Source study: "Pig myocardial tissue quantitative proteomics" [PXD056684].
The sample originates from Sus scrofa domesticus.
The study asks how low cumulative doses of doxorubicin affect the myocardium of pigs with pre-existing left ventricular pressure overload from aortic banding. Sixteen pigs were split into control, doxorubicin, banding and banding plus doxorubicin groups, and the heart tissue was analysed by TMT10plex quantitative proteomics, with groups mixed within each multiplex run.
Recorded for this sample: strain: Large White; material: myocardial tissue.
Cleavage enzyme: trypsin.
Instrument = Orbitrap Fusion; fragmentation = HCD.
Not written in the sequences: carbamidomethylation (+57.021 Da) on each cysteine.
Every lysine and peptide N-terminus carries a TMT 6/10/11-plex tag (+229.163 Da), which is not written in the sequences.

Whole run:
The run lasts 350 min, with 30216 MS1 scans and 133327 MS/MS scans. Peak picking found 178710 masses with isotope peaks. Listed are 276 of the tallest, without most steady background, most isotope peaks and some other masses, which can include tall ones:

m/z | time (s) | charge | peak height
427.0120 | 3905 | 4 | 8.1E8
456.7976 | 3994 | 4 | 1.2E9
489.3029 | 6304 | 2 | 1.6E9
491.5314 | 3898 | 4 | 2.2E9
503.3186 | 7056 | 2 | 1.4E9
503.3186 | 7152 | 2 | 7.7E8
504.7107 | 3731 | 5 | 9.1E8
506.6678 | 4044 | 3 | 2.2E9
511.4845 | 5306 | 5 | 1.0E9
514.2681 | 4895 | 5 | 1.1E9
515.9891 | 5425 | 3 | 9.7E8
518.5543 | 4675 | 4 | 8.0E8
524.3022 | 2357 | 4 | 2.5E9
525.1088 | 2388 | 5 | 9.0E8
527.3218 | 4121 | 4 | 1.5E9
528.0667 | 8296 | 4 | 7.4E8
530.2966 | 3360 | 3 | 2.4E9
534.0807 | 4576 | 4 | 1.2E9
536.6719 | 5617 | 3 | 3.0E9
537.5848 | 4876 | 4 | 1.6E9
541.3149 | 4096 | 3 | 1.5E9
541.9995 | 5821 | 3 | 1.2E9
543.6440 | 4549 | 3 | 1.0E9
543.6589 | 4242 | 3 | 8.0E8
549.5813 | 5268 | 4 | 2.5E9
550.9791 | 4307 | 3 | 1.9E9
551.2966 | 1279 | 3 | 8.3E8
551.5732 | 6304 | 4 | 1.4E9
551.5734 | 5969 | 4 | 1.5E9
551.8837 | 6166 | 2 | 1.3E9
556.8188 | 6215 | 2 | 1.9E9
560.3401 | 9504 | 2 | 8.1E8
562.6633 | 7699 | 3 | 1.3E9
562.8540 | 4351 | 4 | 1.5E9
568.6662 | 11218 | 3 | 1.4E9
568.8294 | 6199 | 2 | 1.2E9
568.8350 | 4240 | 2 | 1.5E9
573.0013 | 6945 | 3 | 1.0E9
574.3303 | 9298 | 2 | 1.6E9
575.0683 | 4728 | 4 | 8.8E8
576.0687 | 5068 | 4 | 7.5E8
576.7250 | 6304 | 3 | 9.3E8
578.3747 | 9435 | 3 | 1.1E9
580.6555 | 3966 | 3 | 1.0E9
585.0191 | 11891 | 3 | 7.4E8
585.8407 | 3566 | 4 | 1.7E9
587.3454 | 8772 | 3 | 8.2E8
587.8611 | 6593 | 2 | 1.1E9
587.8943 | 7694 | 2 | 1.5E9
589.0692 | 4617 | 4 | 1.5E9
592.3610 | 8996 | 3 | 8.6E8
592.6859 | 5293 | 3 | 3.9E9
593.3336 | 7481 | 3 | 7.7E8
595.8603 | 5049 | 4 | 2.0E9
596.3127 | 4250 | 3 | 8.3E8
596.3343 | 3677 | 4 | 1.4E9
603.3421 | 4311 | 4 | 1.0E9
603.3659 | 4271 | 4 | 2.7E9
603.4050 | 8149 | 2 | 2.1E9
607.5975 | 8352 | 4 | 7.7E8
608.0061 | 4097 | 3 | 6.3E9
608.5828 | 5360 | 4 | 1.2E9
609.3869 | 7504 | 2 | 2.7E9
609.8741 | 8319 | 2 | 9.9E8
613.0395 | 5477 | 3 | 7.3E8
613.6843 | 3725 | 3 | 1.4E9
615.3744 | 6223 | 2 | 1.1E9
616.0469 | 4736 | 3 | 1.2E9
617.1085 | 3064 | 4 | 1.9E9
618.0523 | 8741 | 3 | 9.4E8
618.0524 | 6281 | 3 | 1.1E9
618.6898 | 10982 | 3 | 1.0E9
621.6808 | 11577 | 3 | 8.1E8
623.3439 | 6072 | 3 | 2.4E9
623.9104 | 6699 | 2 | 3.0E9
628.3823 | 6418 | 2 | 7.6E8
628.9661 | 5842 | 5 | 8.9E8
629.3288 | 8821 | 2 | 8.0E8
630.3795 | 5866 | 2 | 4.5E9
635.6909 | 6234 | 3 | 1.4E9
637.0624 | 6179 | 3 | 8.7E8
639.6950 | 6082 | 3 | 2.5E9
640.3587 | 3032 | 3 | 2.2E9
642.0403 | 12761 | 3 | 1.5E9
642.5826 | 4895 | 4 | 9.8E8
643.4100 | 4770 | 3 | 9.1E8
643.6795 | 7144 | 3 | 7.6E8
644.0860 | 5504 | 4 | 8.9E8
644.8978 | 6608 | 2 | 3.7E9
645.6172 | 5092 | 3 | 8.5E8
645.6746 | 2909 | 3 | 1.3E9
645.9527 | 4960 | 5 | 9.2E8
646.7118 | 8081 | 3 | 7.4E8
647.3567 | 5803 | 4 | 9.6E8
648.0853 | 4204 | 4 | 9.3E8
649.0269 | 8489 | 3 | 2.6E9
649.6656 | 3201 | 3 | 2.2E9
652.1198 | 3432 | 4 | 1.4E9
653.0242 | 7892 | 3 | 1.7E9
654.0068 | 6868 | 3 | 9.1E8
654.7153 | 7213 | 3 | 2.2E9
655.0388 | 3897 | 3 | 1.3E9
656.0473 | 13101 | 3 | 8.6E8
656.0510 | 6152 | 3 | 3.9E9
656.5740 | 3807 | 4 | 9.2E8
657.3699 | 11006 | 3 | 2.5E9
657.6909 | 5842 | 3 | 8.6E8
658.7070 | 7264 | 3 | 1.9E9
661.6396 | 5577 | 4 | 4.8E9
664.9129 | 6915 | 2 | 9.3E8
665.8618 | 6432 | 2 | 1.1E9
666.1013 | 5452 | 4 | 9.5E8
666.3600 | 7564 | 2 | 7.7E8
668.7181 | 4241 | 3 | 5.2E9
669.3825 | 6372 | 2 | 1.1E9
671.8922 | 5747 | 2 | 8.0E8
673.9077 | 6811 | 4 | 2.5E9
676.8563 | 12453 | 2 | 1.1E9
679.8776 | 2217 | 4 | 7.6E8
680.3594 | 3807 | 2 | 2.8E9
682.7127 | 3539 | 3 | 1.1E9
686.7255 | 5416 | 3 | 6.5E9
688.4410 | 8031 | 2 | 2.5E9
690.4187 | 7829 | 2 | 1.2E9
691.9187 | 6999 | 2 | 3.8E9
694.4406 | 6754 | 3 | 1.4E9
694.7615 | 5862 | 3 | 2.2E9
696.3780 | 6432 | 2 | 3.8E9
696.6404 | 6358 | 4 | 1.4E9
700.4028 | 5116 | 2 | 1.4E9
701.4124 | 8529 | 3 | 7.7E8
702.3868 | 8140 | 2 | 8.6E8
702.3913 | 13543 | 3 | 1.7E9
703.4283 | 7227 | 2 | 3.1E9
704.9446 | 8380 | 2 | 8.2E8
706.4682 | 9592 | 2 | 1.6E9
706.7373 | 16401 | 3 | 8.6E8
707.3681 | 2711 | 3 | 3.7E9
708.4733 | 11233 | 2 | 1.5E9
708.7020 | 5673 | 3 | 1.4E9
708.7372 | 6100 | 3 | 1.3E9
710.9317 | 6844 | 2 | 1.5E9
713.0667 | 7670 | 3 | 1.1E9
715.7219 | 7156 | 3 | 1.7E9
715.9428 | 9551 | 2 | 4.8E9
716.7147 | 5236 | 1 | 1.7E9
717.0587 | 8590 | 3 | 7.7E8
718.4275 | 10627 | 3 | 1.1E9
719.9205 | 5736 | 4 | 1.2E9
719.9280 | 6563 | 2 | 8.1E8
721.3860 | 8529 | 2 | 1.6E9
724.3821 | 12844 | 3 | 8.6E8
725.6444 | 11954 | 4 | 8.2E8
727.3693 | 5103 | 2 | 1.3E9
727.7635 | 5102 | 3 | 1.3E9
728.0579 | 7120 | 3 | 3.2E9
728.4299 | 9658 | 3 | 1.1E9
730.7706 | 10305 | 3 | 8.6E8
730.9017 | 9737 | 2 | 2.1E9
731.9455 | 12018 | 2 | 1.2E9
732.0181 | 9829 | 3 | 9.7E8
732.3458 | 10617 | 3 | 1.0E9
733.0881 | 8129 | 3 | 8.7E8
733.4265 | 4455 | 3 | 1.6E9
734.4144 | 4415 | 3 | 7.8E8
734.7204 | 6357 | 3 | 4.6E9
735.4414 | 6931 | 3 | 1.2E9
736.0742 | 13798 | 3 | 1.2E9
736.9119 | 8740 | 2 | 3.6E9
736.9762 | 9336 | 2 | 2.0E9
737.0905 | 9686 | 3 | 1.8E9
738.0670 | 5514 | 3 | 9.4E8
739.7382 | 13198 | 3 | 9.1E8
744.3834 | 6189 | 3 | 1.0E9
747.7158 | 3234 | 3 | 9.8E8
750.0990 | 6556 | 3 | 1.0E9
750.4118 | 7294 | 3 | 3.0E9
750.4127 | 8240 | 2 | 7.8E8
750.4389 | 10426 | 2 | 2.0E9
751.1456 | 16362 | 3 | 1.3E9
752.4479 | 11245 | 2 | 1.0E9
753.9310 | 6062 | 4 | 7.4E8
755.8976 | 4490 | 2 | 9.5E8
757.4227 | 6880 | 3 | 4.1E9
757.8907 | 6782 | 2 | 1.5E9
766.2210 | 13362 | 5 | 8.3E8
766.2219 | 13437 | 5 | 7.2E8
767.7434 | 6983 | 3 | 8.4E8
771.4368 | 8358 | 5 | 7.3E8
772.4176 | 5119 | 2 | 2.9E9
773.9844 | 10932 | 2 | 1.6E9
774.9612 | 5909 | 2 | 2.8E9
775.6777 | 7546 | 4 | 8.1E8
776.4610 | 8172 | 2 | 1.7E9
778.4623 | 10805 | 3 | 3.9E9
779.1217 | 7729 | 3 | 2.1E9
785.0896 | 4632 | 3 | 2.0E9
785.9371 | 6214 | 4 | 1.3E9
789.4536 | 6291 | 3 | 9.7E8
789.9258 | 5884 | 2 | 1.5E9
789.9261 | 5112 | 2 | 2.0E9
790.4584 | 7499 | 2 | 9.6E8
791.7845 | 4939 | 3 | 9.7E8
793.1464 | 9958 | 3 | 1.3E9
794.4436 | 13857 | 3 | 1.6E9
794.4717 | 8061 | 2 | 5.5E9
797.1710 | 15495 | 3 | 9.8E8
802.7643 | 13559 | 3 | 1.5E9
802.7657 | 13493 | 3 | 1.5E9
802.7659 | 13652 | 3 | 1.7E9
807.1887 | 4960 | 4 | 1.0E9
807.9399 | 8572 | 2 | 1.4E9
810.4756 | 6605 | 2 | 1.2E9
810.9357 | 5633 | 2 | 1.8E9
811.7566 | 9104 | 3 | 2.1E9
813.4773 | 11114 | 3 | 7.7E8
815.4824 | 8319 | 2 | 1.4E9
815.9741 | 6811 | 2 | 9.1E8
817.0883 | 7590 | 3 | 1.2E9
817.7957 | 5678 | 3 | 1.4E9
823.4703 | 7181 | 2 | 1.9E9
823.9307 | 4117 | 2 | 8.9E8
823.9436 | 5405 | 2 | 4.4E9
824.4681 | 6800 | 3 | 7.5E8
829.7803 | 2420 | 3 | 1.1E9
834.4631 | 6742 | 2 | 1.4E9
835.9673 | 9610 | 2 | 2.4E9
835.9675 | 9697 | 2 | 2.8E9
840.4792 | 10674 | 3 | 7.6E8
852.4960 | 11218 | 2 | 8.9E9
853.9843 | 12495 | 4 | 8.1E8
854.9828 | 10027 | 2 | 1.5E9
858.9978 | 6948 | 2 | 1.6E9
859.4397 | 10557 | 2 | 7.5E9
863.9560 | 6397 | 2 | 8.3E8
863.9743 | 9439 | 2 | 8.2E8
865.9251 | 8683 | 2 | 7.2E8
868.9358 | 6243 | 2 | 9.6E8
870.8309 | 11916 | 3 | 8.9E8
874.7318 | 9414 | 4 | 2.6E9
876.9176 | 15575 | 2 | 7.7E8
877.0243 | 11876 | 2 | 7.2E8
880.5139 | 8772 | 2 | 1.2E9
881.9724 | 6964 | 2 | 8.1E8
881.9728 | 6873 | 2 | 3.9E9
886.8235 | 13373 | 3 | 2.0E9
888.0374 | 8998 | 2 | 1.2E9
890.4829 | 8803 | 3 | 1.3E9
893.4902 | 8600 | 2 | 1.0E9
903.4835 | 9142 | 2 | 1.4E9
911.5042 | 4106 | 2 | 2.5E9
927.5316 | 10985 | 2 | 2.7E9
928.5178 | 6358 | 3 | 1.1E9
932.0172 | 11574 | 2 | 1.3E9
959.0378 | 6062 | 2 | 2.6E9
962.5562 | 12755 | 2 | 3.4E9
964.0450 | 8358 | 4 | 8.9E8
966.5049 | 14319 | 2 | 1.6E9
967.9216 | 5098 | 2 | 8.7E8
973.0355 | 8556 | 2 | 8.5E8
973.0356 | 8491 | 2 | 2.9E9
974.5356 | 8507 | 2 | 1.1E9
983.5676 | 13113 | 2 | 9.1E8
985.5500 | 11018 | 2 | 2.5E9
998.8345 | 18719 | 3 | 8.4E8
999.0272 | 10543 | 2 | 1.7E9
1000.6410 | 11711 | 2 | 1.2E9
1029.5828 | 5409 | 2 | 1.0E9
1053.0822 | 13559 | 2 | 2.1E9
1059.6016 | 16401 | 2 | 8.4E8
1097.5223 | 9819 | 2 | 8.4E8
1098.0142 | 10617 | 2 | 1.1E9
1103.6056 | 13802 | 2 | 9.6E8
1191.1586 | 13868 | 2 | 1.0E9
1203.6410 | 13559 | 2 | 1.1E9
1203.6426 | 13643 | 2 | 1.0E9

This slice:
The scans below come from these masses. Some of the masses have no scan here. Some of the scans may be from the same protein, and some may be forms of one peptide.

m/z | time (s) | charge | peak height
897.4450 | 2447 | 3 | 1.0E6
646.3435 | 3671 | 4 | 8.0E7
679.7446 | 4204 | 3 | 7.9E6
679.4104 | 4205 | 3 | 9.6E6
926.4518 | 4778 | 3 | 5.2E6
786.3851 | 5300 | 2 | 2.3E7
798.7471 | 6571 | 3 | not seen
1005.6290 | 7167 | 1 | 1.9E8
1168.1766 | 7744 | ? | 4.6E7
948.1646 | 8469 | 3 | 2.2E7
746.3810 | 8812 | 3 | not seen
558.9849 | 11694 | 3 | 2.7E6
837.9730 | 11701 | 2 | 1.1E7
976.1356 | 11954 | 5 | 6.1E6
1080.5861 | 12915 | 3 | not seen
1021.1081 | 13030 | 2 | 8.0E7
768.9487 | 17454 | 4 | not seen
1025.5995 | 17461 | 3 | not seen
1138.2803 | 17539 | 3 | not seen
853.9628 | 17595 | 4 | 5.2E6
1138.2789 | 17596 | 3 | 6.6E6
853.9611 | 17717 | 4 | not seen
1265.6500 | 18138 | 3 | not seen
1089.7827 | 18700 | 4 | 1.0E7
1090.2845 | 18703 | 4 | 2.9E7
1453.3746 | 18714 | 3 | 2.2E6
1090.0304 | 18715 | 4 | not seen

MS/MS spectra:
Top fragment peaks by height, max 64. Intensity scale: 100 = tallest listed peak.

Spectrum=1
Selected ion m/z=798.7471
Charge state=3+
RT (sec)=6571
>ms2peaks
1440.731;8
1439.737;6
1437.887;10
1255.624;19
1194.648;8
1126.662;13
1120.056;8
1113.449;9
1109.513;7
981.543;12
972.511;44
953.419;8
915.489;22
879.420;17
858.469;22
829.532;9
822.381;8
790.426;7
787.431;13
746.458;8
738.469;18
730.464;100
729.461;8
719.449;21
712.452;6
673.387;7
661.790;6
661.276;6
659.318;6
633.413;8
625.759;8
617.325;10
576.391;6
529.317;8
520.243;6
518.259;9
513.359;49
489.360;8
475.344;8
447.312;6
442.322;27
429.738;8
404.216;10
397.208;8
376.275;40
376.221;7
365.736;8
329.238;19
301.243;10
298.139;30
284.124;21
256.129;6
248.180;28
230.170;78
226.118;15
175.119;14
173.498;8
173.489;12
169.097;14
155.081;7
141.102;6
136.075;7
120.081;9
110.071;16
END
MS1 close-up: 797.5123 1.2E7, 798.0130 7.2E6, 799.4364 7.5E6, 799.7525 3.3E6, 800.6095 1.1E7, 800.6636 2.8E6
Proposed sequence: VLAPQVSFGPEYASEEERR as its M+1 isotope
Match confidence: 90%
From: Ribosyldihydronicotinamide dehydrogenase [quinone] (NQO2, A0A4X1SS37)
Marked peaks:
m/z 120.08: imm. F
m/z 136.08: imm. Y
m/z 175.12: y1
m/z 230.17: cleaved tag
m/z 301.24: a1
m/z 329.24: b1
m/z 442.32: b2
m/z 513.36: b3
m/z 520.24: y8²⁺
m/z 738.47: b5

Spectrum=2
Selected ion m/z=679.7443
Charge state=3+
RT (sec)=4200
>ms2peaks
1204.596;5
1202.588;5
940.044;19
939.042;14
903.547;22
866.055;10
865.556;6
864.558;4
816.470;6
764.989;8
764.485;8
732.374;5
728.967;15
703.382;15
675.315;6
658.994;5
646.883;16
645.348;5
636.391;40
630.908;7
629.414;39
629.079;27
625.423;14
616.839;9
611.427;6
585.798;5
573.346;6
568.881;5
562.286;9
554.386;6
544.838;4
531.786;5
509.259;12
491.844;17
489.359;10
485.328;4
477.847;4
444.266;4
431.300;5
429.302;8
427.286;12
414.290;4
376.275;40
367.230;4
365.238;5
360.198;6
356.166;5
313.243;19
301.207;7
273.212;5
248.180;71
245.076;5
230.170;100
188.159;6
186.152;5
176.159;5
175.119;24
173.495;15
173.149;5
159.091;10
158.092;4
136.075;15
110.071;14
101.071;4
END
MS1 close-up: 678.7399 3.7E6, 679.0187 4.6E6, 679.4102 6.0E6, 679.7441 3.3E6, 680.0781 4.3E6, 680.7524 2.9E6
Proposed sequence: ALSSDIVEEQKK as its M+3 isotope
Match confidence: 70%
From: Ribosyldihydronicotinamide dehydrogenase [quinone] (NQO2, A0A4X1SS37), if the peptide is right
Marked peaks:
m/z 101.07: imm. Q
m/z 230.17: cleaved tag
m/z 273.21: a1
m/z 301.21: b1
m/z 376.28: y1
m/z 414.29: b2
m/z 431.30: y3²⁺
m/z 703.38: b5
m/z 816.47: b6

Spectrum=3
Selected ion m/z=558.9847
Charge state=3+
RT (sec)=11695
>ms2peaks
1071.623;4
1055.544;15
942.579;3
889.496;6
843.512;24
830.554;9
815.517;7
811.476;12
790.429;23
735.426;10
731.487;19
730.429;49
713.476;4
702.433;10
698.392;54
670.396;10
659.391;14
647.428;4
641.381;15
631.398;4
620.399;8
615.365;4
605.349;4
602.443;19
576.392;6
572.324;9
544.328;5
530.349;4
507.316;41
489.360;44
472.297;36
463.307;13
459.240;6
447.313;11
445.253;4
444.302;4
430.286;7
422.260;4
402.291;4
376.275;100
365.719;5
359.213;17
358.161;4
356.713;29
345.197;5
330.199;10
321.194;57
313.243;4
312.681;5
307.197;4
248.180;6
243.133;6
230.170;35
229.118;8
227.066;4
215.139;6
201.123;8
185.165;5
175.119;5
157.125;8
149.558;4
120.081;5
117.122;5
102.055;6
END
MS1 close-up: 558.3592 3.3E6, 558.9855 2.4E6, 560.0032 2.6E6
Proposed sequence: ELPELEDLMK
Match confidence: 99%
From: Glyoxalase domain-containing protein 4 (A0A480U068)
Marked peaks:
m/z 102.06: imm. E
m/z 230.17: cleaved tag
m/z 358.16: internal-LED
m/z 359.21: b1
m/z 376.28: y1
m/z 444.30: a2
m/z 472.30: b2
m/z 507.32: y2
m/z 620.40: y3
m/z 670.40: a4
m/z 698.39: b4
m/z 735.43: y4
m/z 811.48: b5
m/z 1055.54: b7

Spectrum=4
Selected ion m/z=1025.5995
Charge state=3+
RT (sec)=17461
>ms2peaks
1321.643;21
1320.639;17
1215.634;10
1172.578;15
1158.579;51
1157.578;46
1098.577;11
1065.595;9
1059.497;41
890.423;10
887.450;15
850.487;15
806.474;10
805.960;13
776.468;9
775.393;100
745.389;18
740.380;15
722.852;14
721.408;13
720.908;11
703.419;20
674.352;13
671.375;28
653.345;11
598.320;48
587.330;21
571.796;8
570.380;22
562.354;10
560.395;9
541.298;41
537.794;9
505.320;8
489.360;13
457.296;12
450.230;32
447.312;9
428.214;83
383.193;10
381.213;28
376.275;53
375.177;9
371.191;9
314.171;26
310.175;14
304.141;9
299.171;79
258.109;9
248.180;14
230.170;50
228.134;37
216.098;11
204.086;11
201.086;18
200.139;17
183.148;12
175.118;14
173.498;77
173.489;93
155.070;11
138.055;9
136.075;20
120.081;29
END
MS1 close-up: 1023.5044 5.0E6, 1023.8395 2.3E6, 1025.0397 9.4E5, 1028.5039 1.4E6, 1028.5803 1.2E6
Proposed sequence: KDEDQVPAVVAFSQGVVGLIWK as its M+2 isotope
Match confidence: 65%
From: Nidogen-1 (NID1, F1RGY5), if the peptide is right
Marked peaks:
m/z 120.08: imm. F
m/z 230.17: cleaved tag
m/z 376.28: y1
m/z 537.79: b5²⁺
m/z 562.35: y2
m/z 587.33: b6²⁺
m/z 671.38: b8²⁺
m/z 720.91: b9²⁺
m/z 721.41: b9²⁺ iso1
m/z 805.96: b11²⁺

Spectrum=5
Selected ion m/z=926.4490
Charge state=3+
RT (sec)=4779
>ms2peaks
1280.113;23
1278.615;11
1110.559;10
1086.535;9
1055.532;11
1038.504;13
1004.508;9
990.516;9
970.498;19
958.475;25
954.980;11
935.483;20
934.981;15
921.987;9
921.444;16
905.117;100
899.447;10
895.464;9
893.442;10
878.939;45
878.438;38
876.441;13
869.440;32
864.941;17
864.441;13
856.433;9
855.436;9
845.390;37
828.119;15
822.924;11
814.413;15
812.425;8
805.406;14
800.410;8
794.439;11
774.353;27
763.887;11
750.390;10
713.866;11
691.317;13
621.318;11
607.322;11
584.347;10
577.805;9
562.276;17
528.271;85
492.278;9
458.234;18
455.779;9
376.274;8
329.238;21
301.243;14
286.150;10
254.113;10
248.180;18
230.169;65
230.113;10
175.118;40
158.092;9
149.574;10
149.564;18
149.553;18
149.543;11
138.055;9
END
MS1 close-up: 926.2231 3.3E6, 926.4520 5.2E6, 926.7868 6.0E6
Proposed sequence: VYYREDVSPSTTQLAM(ox)ECVQR
Match confidence: 99%
From: Nidogen-1 (NID1, F1RGY5)
Marked peaks:
m/z 158.09: y1-NH3
m/z 175.12: y1
m/z 230.17: cleaved tag
m/z 286.15: y2-NH3
m/z 301.24: a1
m/z 329.24: b1
m/z 528.27: b6²⁺
m/z 562.28: y4
m/z 577.81: b7²⁺
m/z 621.32: b8²⁺
m/z 691.32: y5
m/z 763.89: b11²⁺
m/z 774.35: y6-CH4SO
m/z 794.44: b4-NH3
m/z 805.41: b12-H2O²⁺
m/z 814.41: b12²⁺
m/z 845.39: y7-CH4SO
m/z 869.44: b13-H2O²⁺
m/z 878.44: b13²⁺
m/z 878.94: b13²⁺ iso1
m/z 905.12: precursor-CH4SO³⁺
m/z 934.98: b14²⁺
m/z 935.48: b14²⁺ iso1
m/z 958.48: y8-CH4SO
m/z 970.50: b15²⁺
m/z 1038.50: b6-NH3
m/z 1055.53: b6
m/z 1086.54: y9-CH4SO

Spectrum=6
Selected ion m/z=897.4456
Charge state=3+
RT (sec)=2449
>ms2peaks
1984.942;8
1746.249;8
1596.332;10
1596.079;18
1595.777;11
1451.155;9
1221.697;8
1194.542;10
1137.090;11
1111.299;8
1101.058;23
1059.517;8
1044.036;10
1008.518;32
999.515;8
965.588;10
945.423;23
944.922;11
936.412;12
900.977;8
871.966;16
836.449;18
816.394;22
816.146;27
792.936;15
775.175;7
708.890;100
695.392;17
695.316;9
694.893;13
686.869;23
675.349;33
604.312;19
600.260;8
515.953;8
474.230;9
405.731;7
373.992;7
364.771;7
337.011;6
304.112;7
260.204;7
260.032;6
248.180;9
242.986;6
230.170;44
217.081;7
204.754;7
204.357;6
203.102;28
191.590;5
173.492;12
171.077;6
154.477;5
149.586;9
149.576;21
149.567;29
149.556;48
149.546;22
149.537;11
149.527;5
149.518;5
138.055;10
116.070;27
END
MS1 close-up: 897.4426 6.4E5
Proposed sequence: ASESAPASEKPASAGTDANASESP
Match confidence: 99%
From: Golgi reassembly stacking protein 2 (GORASP2, A0A8D1JP67)
Marked peaks:
m/z 116.07: y1
m/z 203.10: y2
m/z 230.17: cleaved tag
m/z 304.11: internal-SES
m/z 604.31: b4
m/z 675.35: b5
m/z 708.89: b10²⁺
m/z 792.94: b12²⁺
m/z 836.45: b13²⁺
m/z 871.97: b14²⁺
m/z 999.52: b17-H2O²⁺
m/z 1008.52: b17²⁺
m/z 1044.04: b18²⁺
m/z 1059.52: b9
m/z 1101.06: b19²⁺

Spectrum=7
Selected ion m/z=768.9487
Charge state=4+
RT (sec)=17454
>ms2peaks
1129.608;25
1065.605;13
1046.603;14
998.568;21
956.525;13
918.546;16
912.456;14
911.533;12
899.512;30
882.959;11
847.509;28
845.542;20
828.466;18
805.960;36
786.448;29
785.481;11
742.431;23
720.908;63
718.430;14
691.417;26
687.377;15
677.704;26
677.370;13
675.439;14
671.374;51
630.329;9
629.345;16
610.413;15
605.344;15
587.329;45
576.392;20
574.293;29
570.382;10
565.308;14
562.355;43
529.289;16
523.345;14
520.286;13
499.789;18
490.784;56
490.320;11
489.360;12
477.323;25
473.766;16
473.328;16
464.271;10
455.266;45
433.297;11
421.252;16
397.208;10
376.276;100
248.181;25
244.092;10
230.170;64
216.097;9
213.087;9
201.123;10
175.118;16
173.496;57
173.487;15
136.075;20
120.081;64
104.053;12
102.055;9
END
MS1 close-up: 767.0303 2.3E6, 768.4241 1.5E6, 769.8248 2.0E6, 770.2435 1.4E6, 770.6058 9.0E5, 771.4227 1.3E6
Proposed sequence: KDEDQVPAVVAFSQGVVGLIWK
Match confidence: 90%
From: Nidogen-1 (NID1, F1RGY5)
Marked peaks:
m/z 102.06: imm. E
m/z 120.08: imm. F
m/z 230.17: cleaved tag
m/z 376.28: y1
m/z 473.77: b4²⁺
m/z 562.36: y2
m/z 587.33: b6²⁺
m/z 671.37: b8²⁺
m/z 675.44: y3
m/z 720.91: b9²⁺
m/z 805.96: b11²⁺
m/z 845.54: y5
Another precursor seems to contribute: GQVDLVDTMAFLVIPNSTR, 3+, precursor 769.09. Ions: y1 175.12, y5 574.29, b4 629.35, y6 687.38, b5 742.43, y7 786.45, b7 956.53, y9 1046.60

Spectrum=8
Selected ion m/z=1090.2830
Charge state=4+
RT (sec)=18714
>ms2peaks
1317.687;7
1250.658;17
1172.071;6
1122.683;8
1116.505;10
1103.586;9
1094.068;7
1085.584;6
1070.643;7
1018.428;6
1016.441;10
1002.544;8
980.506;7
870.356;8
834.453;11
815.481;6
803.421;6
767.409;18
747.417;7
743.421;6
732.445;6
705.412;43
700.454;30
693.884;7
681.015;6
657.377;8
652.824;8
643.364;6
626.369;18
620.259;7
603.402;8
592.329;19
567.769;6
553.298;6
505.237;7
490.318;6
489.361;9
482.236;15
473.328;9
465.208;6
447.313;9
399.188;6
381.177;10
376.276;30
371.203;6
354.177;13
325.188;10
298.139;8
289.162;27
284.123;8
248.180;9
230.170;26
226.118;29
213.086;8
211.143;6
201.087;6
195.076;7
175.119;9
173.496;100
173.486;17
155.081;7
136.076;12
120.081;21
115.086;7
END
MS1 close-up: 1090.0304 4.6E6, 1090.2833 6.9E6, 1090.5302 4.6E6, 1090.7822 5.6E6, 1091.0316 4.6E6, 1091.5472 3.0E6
Proposed sequence: SFQLPAETFPQQQPQVIDVDEVEETGVVFSYN(deam)TDNR as its M+1 isotope
Match confidence: 80%
Other contenders: SFQLPAETFPQQQPQVIDVDEVEETGVVFSYNTDNR as its M+2 isotope, 10%
A deamidated peptide is hard to tell from a heavier isotope of the unmodified one.
From: Nidogen-1 (NID1, F1RGY5)
Marked peaks for the first candidate:
m/z 120.08: imm. F
m/z 136.08: imm. Y
m/z 175.12: y1
m/z 230.17: cleaved tag
m/z 289.16: y2
m/z 298.14: internal-PAE
m/z 325.19: internal-PQV
m/z 354.18: internal-PQQ
m/z 399.19: internal-PAET
m/z 482.24: internal-PQQQ
m/z 505.24: y4
m/z 553.30: internal-PQVID
m/z 592.33: b3
m/z 620.26: y5
m/z 705.41: b4
m/z 870.36: y7
m/z 1002.54: b7
m/z 1085.58: b8-H2O
m/z 1103.59: b8
m/z 1250.66: b9

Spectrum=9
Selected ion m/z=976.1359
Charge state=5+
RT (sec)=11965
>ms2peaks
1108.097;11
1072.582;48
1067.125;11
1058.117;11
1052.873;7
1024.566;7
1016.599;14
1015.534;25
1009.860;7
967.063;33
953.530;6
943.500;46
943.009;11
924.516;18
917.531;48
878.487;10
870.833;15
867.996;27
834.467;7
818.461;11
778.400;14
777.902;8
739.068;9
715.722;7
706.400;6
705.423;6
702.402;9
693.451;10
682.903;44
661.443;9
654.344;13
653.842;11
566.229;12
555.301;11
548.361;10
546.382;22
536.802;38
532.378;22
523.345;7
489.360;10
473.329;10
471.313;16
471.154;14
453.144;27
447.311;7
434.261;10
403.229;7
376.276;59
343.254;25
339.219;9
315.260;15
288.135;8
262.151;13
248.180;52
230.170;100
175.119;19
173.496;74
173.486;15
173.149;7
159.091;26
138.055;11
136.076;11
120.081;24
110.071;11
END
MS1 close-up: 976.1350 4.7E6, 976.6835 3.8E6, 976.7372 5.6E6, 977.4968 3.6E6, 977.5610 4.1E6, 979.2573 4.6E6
Proposed sequence: GFPEVTFKPSSVVVVTWENVAPYQGPGKDPAQEDKR as its M+1 isotope
Match confidence: 85%
From: Nidogen-1 (NID1, F1RGY5)
Marked peaks:
m/z 120.08: imm. F
m/z 136.08: imm. Y
m/z 159.09: imm. W
m/z 175.12: y1
m/z 230.17: cleaved tag
m/z 434.26: b2
m/z 532.38: y2
m/z 536.80: y7²⁺
m/z 682.90: b8²⁺
m/z 739.07: y16³⁺
m/z 818.46: b11²⁺
m/z 868.00: b12²⁺
m/z 878.49: y12²⁺
m/z 917.53: b13²⁺
m/z 967.06: b14²⁺
m/z 1015.53: y14-NH3²⁺
m/z 1016.60: b15²⁺
m/z 1058.12: b16-H2O²⁺
m/z 1067.13: b16²⁺
m/z 1108.10: y16²⁺

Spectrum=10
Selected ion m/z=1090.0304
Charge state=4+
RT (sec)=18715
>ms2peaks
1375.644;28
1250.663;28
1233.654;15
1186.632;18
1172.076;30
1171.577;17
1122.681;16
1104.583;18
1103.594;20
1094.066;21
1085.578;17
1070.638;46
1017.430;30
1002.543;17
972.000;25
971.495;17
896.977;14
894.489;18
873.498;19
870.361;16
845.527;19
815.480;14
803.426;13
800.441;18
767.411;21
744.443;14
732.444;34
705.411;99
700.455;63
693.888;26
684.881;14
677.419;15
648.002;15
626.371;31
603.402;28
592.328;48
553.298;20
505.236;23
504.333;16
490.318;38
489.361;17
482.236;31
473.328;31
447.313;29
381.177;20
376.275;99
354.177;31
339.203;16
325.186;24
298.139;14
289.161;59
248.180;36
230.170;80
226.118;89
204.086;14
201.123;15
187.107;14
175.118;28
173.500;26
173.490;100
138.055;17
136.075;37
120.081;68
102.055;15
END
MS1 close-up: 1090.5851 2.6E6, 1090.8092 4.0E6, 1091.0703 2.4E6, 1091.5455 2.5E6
Proposed sequence: SFQLPAETFPQQQPQVIDVDEVEETGVVFSYN(deam)TDNR
Match confidence: 40%
From: Nidogen-1 (NID1, F1RGY5), if the peptide is right
Marked peaks:
m/z 102.06: imm. E
m/z 120.08: imm. F
m/z 136.08: imm. Y
m/z 175.12: y1
m/z 230.17: cleaved tag
m/z 289.16: y2
m/z 298.14: internal-PAE
m/z 325.19: internal-PQV
m/z 339.20: internal-QLP
m/z 354.18: internal-PQQ
m/z 482.24: internal-PQQQ
m/z 505.24: y4
m/z 553.30: internal-PQVID
m/z 592.33: b3
m/z 677.42: a4
m/z 705.41: b4
m/z 870.36: y7
m/z 873.50: b6
m/z 1002.54: b7
m/z 1017.43: y8
m/z 1085.58: b8-H2O
m/z 1103.59: b8
m/z 1250.66: b9

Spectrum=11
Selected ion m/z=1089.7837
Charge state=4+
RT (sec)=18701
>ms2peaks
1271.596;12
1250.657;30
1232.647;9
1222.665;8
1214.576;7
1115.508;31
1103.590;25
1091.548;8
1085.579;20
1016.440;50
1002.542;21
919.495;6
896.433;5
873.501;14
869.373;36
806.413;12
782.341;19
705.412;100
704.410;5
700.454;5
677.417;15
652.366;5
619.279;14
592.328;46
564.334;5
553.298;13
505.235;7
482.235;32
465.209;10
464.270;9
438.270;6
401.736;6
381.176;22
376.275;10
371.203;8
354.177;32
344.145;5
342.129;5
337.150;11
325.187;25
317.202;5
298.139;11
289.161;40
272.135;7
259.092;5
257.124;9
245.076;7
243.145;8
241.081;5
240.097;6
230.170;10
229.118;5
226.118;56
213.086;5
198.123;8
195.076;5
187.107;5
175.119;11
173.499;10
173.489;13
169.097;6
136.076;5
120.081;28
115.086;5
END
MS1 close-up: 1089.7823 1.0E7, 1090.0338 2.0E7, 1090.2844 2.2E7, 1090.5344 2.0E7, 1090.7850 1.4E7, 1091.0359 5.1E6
Proposed sequence: SFQLPAETFPQQQPQVIDVDEVEETGVVFSYNTDNR
Match confidence: 99%
From: Nidogen-1 (NID1, F1RGY5)
Marked peaks:
m/z 120.08: imm. F
m/z 136.08: imm. Y
m/z 169.10: internal-PA
m/z 175.12: y1
m/z 198.12: internal-PQ-CO
m/z 226.12: internal-PQ
m/z 229.12: internal-ID
m/z 230.17: cleaved tag
m/z 241.08: internal-EE-H2O
m/z 245.08: internal-DE
m/z 257.12: internal-QQ
m/z 259.09: internal-EE
m/z 272.14: y2-NH3
m/z 289.16: y2
m/z 298.14: internal-PAE
m/z 317.20: b1
m/z 325.19: internal-PQV
m/z 344.15: internal-VDE
m/z 354.18: internal-PQQ
m/z 438.27: internal-PQVI
m/z 464.27: b2
m/z 482.24: internal-PQQQ
m/z 505.24: y4
m/z 553.30: internal-PQVID
m/z 564.33: a3
m/z 592.33: b3
m/z 619.28: y5
m/z 652.37: internal-PQVIDV
m/z 677.42: a4
m/z 705.41: b4
m/z 782.34: y6
m/z 869.37: y7
m/z 873.50: b6
m/z 1002.54: b7
m/z 1016.44: y8
m/z 1085.58: b8-H2O
m/z 1103.59: b8
m/z 1115.51: y9
m/z 1214.58: y10
m/z 1222.67: a9
m/z 1232.65: b9-H2O
m/z 1250.66: b9
m/z 1271.60: y11

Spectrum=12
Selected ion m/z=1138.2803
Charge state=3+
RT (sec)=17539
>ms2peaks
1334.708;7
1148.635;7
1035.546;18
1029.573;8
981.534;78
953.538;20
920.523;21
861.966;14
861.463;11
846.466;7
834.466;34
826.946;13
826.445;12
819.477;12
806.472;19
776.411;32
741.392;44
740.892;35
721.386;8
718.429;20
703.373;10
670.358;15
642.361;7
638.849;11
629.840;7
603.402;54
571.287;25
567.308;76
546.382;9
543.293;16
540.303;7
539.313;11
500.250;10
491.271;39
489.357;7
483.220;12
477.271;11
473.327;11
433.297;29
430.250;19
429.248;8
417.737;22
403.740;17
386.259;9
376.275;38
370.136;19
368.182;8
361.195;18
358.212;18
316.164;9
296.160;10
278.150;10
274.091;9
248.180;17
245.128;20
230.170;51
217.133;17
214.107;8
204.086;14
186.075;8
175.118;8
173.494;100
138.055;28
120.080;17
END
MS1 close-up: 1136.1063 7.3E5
Proposed sequence: EAHPGLFPPTFGAVAPFLADLDTTDGLGK
Match confidence: 99%
From: Nidogen-1 (NID1, F1RGY5)
Marked peaks:
m/z 120.08: imm. F
m/z 217.13: internal-FP-CO
m/z 230.17: cleaved tag
m/z 245.13: internal-FP
m/z 278.15: internal-PPT-H2O
m/z 296.16: internal-PPT
m/z 316.16: internal-APF
m/z 358.21: internal-LFP
m/z 361.20: b5²⁺
m/z 376.28: y1
m/z 417.74: b6²⁺
m/z 429.25: internal-APFL
m/z 430.25: b2
m/z 433.30: y2
m/z 491.27: b7²⁺
m/z 500.25: internal-PPTFG
m/z 539.31: a3
m/z 546.38: y3
m/z 567.31: b3
m/z 571.29: internal-PPTFGA
m/z 603.40: y4
m/z 629.84: b10-H2O²⁺
m/z 638.85: b10²⁺
m/z 703.37: b5-H2O
m/z 718.43: y5
m/z 721.39: b5
m/z 740.89: b12²⁺
m/z 741.39: b12²⁺ iso1
m/z 776.41: b13²⁺
m/z 806.47: a6
m/z 819.48: y6
m/z 834.47: b6
m/z 861.46: b15²⁺
m/z 861.97: b15²⁺ iso1
m/z 920.52: y7
m/z 953.54: a7
m/z 981.53: b7
m/z 1035.55: y8
m/z 1148.64: y9
m/z 1334.71: y11

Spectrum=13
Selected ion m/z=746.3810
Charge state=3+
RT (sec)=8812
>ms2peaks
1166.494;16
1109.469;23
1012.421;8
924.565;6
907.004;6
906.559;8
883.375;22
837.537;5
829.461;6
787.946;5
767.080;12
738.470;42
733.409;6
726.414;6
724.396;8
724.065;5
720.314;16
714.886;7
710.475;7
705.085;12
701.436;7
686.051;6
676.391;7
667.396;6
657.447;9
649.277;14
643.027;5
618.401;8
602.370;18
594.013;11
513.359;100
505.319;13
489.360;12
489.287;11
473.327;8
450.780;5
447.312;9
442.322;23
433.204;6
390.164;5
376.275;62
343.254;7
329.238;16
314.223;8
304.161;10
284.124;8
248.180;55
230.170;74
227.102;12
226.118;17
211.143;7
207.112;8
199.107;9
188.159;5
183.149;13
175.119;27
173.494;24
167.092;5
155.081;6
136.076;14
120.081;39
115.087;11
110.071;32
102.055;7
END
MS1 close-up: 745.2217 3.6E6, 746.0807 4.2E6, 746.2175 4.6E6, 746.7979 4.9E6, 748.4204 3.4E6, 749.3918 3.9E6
Proposed sequence: VLAPQVSFGPEYASEEER
Match confidence: 99%
From: Ribosyldihydronicotinamide dehydrogenase [quinone] (NQO2, A0A4X1SS37)
Marked peaks:
m/z 102.06: imm. E
m/z 120.08: imm. F
m/z 136.08: imm. Y
m/z 155.08: internal-GP
m/z 175.12: y1
m/z 199.11: internal-PE-CO
m/z 226.12: internal-PQ
m/z 227.10: internal-PE
m/z 230.17: cleaved tag
m/z 284.12: internal-GPE
m/z 304.16: y2
m/z 329.24: b1
m/z 390.16: internal-PEY
m/z 433.20: y3
m/z 442.32: b2
m/z 513.36: b3
m/z 649.28: y5
m/z 710.48: a5
m/z 720.31: y6
m/z 738.47: b5
m/z 837.54: b6
m/z 883.38: y7
m/z 906.56: b7-H2O
m/z 924.57: b7
m/z 1012.42: y8
m/z 1109.47: y9
m/z 1166.49: y10

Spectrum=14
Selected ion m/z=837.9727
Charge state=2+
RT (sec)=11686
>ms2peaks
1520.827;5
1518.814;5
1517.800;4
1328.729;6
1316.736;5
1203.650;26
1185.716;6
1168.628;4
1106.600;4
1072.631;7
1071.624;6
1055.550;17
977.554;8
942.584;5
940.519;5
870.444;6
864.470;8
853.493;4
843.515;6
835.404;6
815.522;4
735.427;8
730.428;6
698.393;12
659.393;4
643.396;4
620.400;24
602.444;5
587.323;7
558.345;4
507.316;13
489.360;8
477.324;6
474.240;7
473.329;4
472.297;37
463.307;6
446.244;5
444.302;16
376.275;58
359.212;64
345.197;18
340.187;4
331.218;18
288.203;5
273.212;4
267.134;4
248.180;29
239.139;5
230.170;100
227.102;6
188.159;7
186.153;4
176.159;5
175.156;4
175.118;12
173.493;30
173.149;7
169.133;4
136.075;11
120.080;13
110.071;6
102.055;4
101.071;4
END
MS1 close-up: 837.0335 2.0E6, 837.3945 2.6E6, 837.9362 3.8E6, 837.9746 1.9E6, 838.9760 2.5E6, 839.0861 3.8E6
The same neutral mass as scan 3, at another charge and at about the same time. The peaks in common include scan 3's b1, b2, b4, b7, y1, y2, y3 and y4.
Proposed sequence: ELPELEDLMK
Match confidence: 99%
From: Glyoxalase domain-containing protein 4 (A0A480U068)
Marked peaks:
m/z 102.06: imm. E
m/z 227.10: internal-PE
m/z 230.17: cleaved tag
m/z 331.22: a1
m/z 340.19: internal-LPE
m/z 359.21: b1
m/z 376.28: y1
m/z 444.30: a2
m/z 472.30: b2
m/z 507.32: y2
m/z 620.40: y3
m/z 698.39: b4
m/z 735.43: y4
m/z 864.47: y5
m/z 940.52: b6
m/z 977.55: y6
m/z 1055.55: b7
m/z 1106.60: y7
m/z 1168.63: b8
m/z 1203.65: y8
m/z 1316.74: y9

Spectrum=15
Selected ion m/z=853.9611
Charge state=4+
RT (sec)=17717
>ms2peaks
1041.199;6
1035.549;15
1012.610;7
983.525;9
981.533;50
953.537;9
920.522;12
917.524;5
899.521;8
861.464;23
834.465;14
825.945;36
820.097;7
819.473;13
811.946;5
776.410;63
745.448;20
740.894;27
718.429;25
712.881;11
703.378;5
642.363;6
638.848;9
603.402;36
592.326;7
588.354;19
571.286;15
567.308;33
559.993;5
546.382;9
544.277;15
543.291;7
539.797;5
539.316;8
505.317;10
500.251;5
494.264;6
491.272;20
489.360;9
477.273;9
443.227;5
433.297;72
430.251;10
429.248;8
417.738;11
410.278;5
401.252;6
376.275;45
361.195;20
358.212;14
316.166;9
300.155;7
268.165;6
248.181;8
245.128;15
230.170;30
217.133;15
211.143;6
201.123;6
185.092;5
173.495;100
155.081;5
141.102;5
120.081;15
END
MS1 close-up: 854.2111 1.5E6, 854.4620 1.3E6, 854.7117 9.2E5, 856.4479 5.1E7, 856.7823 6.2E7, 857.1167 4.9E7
Same neutral mass as scan 12, at another charge, but 3 min later. Recurring here: scan 12's y1, y2, y3, y4, y5, y6, y7 and y8.
Proposed sequence: EAHPGLFPPTFGAVAPFLADLDTTDGLGK
Match confidence: 99%
From: Nidogen-1 (NID1, F1RGY5)
Marked peaks:
m/z 120.08: imm. F
m/z 155.08: internal-PG
m/z 217.13: internal-FP-CO
m/z 230.17: cleaved tag
m/z 245.13: internal-FP
m/z 268.17: internal-PGL
m/z 300.16: internal-LAD
m/z 316.17: internal-APF
m/z 358.21: internal-LFP
m/z 361.20: b5²⁺
m/z 376.28: y1
m/z 417.74: b6²⁺
m/z 429.25: internal-APFL
m/z 430.25: b2
m/z 433.30: y2
m/z 443.23: internal-FPPT
m/z 491.27: b7²⁺
m/z 500.25: internal-PPTFG
m/z 539.32: a3
m/z 539.80: b8²⁺
m/z 544.28: internal-PFLAD
m/z 546.38: y3
m/z 567.31: b3
m/z 571.29: internal-PPTFGA
m/z 603.40: y4
m/z 638.85: b10²⁺
m/z 703.38: b5-H2O
m/z 718.43: y5
m/z 740.89: b12²⁺
m/z 776.41: b13²⁺
m/z 819.47: y6
m/z 825.95: b14²⁺
m/z 834.47: b6
m/z 861.46: b15²⁺
m/z 920.52: y7
m/z 953.54: a7
m/z 981.53: b7
m/z 983.53: b17²⁺
m/z 1035.55: y8

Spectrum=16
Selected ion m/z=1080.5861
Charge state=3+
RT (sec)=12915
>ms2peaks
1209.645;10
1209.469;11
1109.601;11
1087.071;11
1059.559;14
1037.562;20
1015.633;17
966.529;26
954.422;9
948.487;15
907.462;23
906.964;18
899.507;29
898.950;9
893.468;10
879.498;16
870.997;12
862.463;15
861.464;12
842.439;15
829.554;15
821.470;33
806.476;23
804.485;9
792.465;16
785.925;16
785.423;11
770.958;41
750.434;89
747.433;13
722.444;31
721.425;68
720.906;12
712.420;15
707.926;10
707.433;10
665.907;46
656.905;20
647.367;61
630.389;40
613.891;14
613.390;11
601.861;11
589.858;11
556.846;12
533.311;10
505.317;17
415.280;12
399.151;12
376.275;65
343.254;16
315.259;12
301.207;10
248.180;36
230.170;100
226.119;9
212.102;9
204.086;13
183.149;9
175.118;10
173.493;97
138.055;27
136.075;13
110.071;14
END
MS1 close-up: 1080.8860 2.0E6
Proposed sequence: KLEWPLSEVAEGVYETEAPGGYK
Match confidence: 99%
From: Glyoxalase domain-containing protein 4 (A0A480U068)
Marked peaks:
m/z 136.08: imm. Y
m/z 212.10: internal-PGG
m/z 226.12: internal-APG
m/z 230.17: cleaved tag
m/z 376.28: y1
m/z 415.28: b3²⁺
m/z 556.85: b5²⁺
m/z 613.39: b6²⁺
m/z 613.89: b6²⁺ iso1
m/z 656.91: b7²⁺
m/z 712.42: b8-H2O²⁺
m/z 721.43: b8²⁺
m/z 750.43: y5
m/z 770.96: b9²⁺
m/z 806.48: b10²⁺
m/z 821.47: y6
m/z 829.55: b3
m/z 871.00: b11²⁺
m/z 899.51: b12²⁺
m/z 1015.63: b4

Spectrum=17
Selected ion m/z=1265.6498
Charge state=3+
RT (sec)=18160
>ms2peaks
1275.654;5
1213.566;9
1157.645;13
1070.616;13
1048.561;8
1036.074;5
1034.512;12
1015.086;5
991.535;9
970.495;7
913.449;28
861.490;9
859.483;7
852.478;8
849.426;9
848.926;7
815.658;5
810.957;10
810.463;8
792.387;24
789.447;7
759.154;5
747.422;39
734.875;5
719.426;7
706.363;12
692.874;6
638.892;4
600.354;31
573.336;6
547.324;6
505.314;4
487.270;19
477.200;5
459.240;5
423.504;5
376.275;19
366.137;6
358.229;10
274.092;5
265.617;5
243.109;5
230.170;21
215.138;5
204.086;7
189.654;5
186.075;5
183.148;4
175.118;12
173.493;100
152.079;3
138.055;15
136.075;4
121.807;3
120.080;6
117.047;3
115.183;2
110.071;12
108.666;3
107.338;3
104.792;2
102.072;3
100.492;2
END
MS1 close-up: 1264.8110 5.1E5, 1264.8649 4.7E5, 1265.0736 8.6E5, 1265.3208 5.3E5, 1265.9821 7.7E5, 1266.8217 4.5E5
Proposed sequence: QELFPFGPEHGDLELEAGDDLVSPALELSTALR
Match confidence: 99%
From: a variant or close relative of Nidogen-1 (NID1, F1RGY5)
Marked peaks:
m/z 110.07: imm. H
m/z 120.08: imm. F
m/z 175.12: y1
m/z 230.17: cleaved tag
m/z 358.23: b1
m/z 487.27: b2
m/z 547.32: y5
m/z 600.35: b3
m/z 706.36: b10²⁺
m/z 719.43: a4
m/z 734.88: b11²⁺
m/z 747.42: b4
m/z 789.45: y7
m/z 792.39: b12²⁺
m/z 848.93: b13²⁺
m/z 849.43: b13²⁺ iso1
m/z 913.45: b14²⁺
m/z 991.54: b6
m/z 1034.51: b16²⁺
m/z 1048.56: b7
m/z 1070.62: y10
m/z 1157.65: y11
m/z 1213.57: b20²⁺

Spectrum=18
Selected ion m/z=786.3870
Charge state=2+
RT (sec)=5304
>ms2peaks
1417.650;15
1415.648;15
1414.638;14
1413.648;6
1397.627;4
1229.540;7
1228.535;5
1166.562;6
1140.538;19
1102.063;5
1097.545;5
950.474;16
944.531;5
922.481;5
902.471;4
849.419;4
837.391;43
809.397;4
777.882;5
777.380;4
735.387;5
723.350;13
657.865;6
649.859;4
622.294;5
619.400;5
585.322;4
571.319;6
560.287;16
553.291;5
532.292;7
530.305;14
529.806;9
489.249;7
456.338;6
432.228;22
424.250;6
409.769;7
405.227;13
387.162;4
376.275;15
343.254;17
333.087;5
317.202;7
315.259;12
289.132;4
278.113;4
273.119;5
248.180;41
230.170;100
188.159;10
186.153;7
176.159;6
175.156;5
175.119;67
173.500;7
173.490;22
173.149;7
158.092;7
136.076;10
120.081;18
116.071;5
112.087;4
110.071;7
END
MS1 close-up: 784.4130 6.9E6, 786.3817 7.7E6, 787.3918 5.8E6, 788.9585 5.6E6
Proposed sequence: SDGAYNIFANDR
Match confidence: 99%
From: Nidogen-1 (NID1, F1RGY5)
Marked peaks:
m/z 112.09: imm. R-NH3
m/z 120.08: imm. F
m/z 136.08: imm. Y
m/z 158.09: y1-NH3
m/z 175.12: y1
m/z 230.17: cleaved tag
m/z 273.12: y2-NH3
m/z 317.20: b1
m/z 387.16: y3-NH3
m/z 432.23: b2
m/z 489.25: b3
m/z 532.29: a4
m/z 560.29: b4
m/z 622.29: y5
m/z 723.35: b5
m/z 777.38: precursor-H2O²⁺
m/z 777.88: precursor-H2O²⁺ iso1
m/z 809.40: a6
m/z 837.39: b6
m/z 849.42: y7
m/z 922.48: a7
m/z 950.47: b7
m/z 1097.55: b8
m/z 1140.54: y10
Another precursor seems to contribute: ILYSQCGDVMR, 2+, precursor 785.90. Ions: y3 405.23, b2 456.34, b3 619.40, b8 1166.56, y10 1228.54

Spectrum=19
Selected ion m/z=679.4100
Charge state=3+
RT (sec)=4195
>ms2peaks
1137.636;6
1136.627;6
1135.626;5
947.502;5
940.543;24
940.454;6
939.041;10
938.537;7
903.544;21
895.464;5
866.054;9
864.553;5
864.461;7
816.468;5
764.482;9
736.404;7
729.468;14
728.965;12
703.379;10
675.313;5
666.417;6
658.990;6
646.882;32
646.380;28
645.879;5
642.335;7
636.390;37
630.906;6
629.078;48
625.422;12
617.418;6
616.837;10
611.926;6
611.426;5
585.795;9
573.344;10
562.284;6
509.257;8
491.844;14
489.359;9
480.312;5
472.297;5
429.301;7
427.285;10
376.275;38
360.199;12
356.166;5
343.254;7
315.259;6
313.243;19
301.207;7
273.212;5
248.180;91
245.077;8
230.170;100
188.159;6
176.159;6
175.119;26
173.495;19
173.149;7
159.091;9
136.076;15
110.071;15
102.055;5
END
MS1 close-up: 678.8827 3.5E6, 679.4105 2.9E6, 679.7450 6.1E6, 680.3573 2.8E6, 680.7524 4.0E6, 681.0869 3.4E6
Proposed sequence: ALSSDIVEEQKK as its M+2 isotope
Match confidence: 35%
Other contenders: ISGLIYEETRGVLK, 5%
The fragments do not clearly separate these candidates.
From: Ribosyldihydronicotinamide dehydrogenase [quinone] (NQO2, A0A4X1SS37), if the peptide is right
Marked peaks for the first candidate:
m/z 102.06: imm. E
m/z 230.17: cleaved tag
m/z 273.21: a1
m/z 301.21: b1
m/z 376.28: y1
m/z 666.42: y7²⁺
m/z 703.38: b5
m/z 816.47: b6

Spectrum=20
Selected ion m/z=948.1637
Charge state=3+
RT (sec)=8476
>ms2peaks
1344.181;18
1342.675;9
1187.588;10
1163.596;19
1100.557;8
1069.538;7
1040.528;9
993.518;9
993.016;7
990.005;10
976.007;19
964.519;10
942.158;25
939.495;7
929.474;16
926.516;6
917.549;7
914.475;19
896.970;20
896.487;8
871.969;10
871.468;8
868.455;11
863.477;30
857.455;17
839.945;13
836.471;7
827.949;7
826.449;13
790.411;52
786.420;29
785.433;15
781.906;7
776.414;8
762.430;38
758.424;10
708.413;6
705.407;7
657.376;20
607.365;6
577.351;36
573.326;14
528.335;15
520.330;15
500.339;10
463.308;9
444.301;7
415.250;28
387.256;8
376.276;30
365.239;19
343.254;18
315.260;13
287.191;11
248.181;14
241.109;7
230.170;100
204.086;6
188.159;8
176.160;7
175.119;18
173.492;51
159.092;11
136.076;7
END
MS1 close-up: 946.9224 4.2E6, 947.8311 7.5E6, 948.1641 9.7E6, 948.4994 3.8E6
Proposed sequence: QGIEMHLFRVETHRDLSTWTR as its M+1 isotope
Match confidence: 80%
From: Beta-2-syntrophin (A0A8D1PL56), if the peptide is right
Marked peaks:
m/z 159.09: imm. W
m/z 175.12: y1
m/z 230.17: cleaved tag
m/z 387.26: a2
m/z 415.25: b2
m/z 500.34: a3
m/z 528.34: b3
m/z 657.38: b4
m/z 776.41: b11-H2O²⁺
m/z 942.16: precursor-NH3³⁺

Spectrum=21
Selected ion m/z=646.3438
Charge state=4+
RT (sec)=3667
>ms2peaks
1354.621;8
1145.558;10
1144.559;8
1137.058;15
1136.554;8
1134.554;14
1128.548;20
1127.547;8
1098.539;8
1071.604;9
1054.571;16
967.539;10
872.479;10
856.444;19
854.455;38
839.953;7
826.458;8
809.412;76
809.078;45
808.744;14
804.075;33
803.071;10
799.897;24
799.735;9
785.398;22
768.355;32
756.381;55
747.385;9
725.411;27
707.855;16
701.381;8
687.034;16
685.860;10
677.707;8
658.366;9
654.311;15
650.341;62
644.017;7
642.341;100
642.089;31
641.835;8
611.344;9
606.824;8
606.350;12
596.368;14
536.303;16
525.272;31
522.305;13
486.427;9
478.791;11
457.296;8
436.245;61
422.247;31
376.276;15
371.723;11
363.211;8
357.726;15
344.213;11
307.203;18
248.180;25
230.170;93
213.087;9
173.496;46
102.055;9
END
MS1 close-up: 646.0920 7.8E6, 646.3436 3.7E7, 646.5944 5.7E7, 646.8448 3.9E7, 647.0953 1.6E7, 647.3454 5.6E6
Proposed sequence: no confident match

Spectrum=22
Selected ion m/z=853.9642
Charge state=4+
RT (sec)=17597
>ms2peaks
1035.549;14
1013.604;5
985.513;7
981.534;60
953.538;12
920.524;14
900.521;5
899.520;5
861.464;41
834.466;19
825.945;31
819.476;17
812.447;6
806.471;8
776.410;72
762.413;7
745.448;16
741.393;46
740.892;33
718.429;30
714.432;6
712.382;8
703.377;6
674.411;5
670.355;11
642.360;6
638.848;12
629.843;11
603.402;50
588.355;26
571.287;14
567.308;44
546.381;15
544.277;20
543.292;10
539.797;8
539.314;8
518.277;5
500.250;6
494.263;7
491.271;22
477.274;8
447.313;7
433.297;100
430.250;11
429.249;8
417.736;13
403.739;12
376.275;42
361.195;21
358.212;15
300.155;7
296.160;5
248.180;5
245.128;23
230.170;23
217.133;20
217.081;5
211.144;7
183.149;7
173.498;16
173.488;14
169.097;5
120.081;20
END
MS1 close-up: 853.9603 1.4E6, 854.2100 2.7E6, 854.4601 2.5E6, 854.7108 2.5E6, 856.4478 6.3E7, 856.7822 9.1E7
The same neutral mass as scan 12, at another charge. Shared peaks include scan 12's y1, y2, y3, y4, y5, y6, y7 and y8.
Proposed sequence: EAHPGLFPPTFGAVAPFLADLDTTDGLGK
Match confidence: 99%
From: Nidogen-1 (NID1, F1RGY5)
Marked peaks:
m/z 120.08: imm. F
m/z 169.10: internal-AP
m/z 217.08: internal-DT
m/z 217.13: internal-FP-CO
m/z 230.17: cleaved tag
m/z 245.13: internal-FP
m/z 296.16: internal-PPT
m/z 300.16: internal-LAD
m/z 358.21: internal-LFP
m/z 361.20: b5²⁺
m/z 376.28: y1
m/z 417.74: b6²⁺
m/z 429.25: internal-APFL
m/z 430.25: b2
m/z 433.30: y2
m/z 491.27: b7²⁺
m/z 500.25: internal-PPTFG
m/z 518.28: y8²⁺
m/z 539.31: a3
m/z 539.80: b8²⁺
m/z 544.28: internal-PFLAD
m/z 546.38: y3
m/z 567.31: b3
m/z 571.29: internal-PPTFGA
m/z 603.40: y4
m/z 629.84: b10-H2O²⁺
m/z 638.85: b10²⁺
m/z 703.38: b5-H2O
m/z 712.38: b11²⁺
m/z 718.43: y5
m/z 740.89: b12²⁺
m/z 741.39: b12²⁺ iso1
m/z 776.41: b13²⁺
m/z 806.47: a6
m/z 819.48: y6
m/z 825.95: b14²⁺
m/z 834.47: b6
m/z 861.46: b15²⁺
m/z 920.52: y7
m/z 953.54: a7
m/z 981.53: b7
m/z 1035.55: y8

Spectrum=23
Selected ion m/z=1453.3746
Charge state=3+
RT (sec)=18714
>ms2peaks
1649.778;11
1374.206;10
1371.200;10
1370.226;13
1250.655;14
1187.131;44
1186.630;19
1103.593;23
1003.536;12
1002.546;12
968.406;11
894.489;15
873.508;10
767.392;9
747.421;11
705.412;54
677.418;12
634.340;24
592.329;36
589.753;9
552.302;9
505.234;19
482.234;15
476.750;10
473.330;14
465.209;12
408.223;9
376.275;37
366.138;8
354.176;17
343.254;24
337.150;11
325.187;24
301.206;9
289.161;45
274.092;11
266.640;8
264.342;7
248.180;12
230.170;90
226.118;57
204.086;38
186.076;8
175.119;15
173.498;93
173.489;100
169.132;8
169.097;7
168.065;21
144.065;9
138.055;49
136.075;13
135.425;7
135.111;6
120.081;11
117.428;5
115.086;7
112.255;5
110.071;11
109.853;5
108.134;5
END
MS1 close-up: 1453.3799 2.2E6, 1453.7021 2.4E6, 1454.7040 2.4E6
Proposed sequence: SFQLPAETFPQQQPQVIDVDEVEETGVVFSYNTDNR as its M+2 isotope
Match confidence: 45%
Other contenders: SFQLPAETFPQQQPQVIDVDEVEETGVVFSYN(deam)TDNR as its M+1 isotope, 25%
A deamidated peptide is hard to tell from a heavier isotope of the unmodified one.
From: Nidogen-1 (NID1, F1RGY5), if the peptide is right
Marked peaks for the first candidate:
m/z 120.08: imm. F
m/z 136.08: imm. Y
m/z 175.12: y1
m/z 230.17: cleaved tag
m/z 289.16: y2
m/z 325.19: internal-PQV
m/z 354.18: internal-PQQ
m/z 482.23: internal-PQQQ
m/z 505.23: y4
m/z 592.33: b3
m/z 677.42: a4
m/z 705.41: b4
m/z 873.51: b6
m/z 1002.55: b7
m/z 1103.59: b8
m/z 1250.66: b9

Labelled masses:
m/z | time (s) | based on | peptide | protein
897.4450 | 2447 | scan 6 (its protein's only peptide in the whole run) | ASESAPASEKPASAGTDANASESP | GORASP2 (rests on one peptide)
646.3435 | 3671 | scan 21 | not assigned | -
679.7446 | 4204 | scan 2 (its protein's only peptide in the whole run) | ALSSDIVEEQKK as its M+3 isotope (uncertain) | NQO2, if the peptide is right (rests on one peptide)
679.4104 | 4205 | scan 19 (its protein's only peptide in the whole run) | ALSSDIVEEQKK as its M+2 isotope (only a guess) | NQO2, if the peptide is right (rests on one peptide)
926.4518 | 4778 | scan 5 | VYYREDVSPSTTQLAM(ox)ECVQR | NID1
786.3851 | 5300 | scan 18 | SDGAYNIFANDR | NID1
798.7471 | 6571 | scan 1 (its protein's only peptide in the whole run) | VLAPQVSFGPEYASEEERR as its M+1 isotope | NQO2 (rests on one peptide)
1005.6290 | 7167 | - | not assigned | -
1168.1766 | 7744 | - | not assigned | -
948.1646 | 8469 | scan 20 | QGIEMHLFRVETHRDLSTWTR as its M+1 isotope (uncertain) | Beta-2-syntrophin (A0A8D1PL56), if the peptide is right
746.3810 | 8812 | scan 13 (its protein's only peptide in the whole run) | VLAPQVSFGPEYASEEER | NQO2 (rests on one peptide)
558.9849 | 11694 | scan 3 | ELPELEDLMK | Glyoxalase domain-containing protein 4 (A0A480U068)
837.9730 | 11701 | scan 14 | ELPELEDLMK | Glyoxalase domain-containing protein 4 (A0A480U068)
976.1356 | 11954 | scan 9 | GFPEVTFKPSSVVVVTWENVAPYQGPGKDPAQEDKR as its M+1 isotope | NID1
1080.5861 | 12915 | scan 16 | KLEWPLSEVAEGVYETEAPGGYK | Glyoxalase domain-containing protein 4 (A0A480U068)
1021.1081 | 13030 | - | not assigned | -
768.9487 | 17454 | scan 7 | KDEDQVPAVVAFSQGVVGLIWK | NID1
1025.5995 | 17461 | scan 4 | KDEDQVPAVVAFSQGVVGLIWK as its M+2 isotope (uncertain) | NID1, if the peptide is right
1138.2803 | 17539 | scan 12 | EAHPGLFPPTFGAVAPFLADLDTTDGLGK | NID1
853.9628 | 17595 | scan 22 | EAHPGLFPPTFGAVAPFLADLDTTDGLGK | NID1
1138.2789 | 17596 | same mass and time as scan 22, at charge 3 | EAHPGLFPPTFGAVAPFLADLDTTDGLGK | NID1
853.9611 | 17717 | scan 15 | EAHPGLFPPTFGAVAPFLADLDTTDGLGK | NID1
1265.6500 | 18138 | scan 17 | QELFPFGPEHGDLELEAGDDLVSPALELSTALR | a variant or close relative of NID1
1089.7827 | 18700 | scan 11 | SFQLPAETFPQQQPQVIDVDEVEETGVVFSYNTDNR | NID1
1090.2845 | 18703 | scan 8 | SFQLPAETFPQQQPQVIDVDEVEETGVVFSYN(deam)TDNR as its M+1 isotope (uncertain) | NID1
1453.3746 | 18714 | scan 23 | SFQLPAETFPQQQPQVIDVDEVEETGVVFSYNTDNR as its M+2 isotope (only a guess) | NID1, if the peptide is right
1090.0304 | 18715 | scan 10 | SFQLPAETFPQQQPQVIDVDEVEETGVVFSYN(deam)TDNR (only a guess) | NID1, if the peptide is right

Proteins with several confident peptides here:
- Scans 1 and 13: 2 peptides of Ribosyldihydronicotinamide dehydrogenase [quinone] (NQO2, A0A4X1SS37). These scans cover residues 197-215 of its 244 residues. Scans 2 and 19 may belong here too.
- Scans 3, 14 and 16: 2 peptides of Glyoxalase domain-containing protein 4 (A0A480U068). These scans cover residues 102-124 and 210-219 of its 298 residues.
- Scans 5, 7, 8, 9, 11, 12, 15, 17, 18 and 22: 7 peptides of Nidogen-1 (NID1, F1RGY5) or of its close relatives. Scans 4, 10 and 23 may belong here too.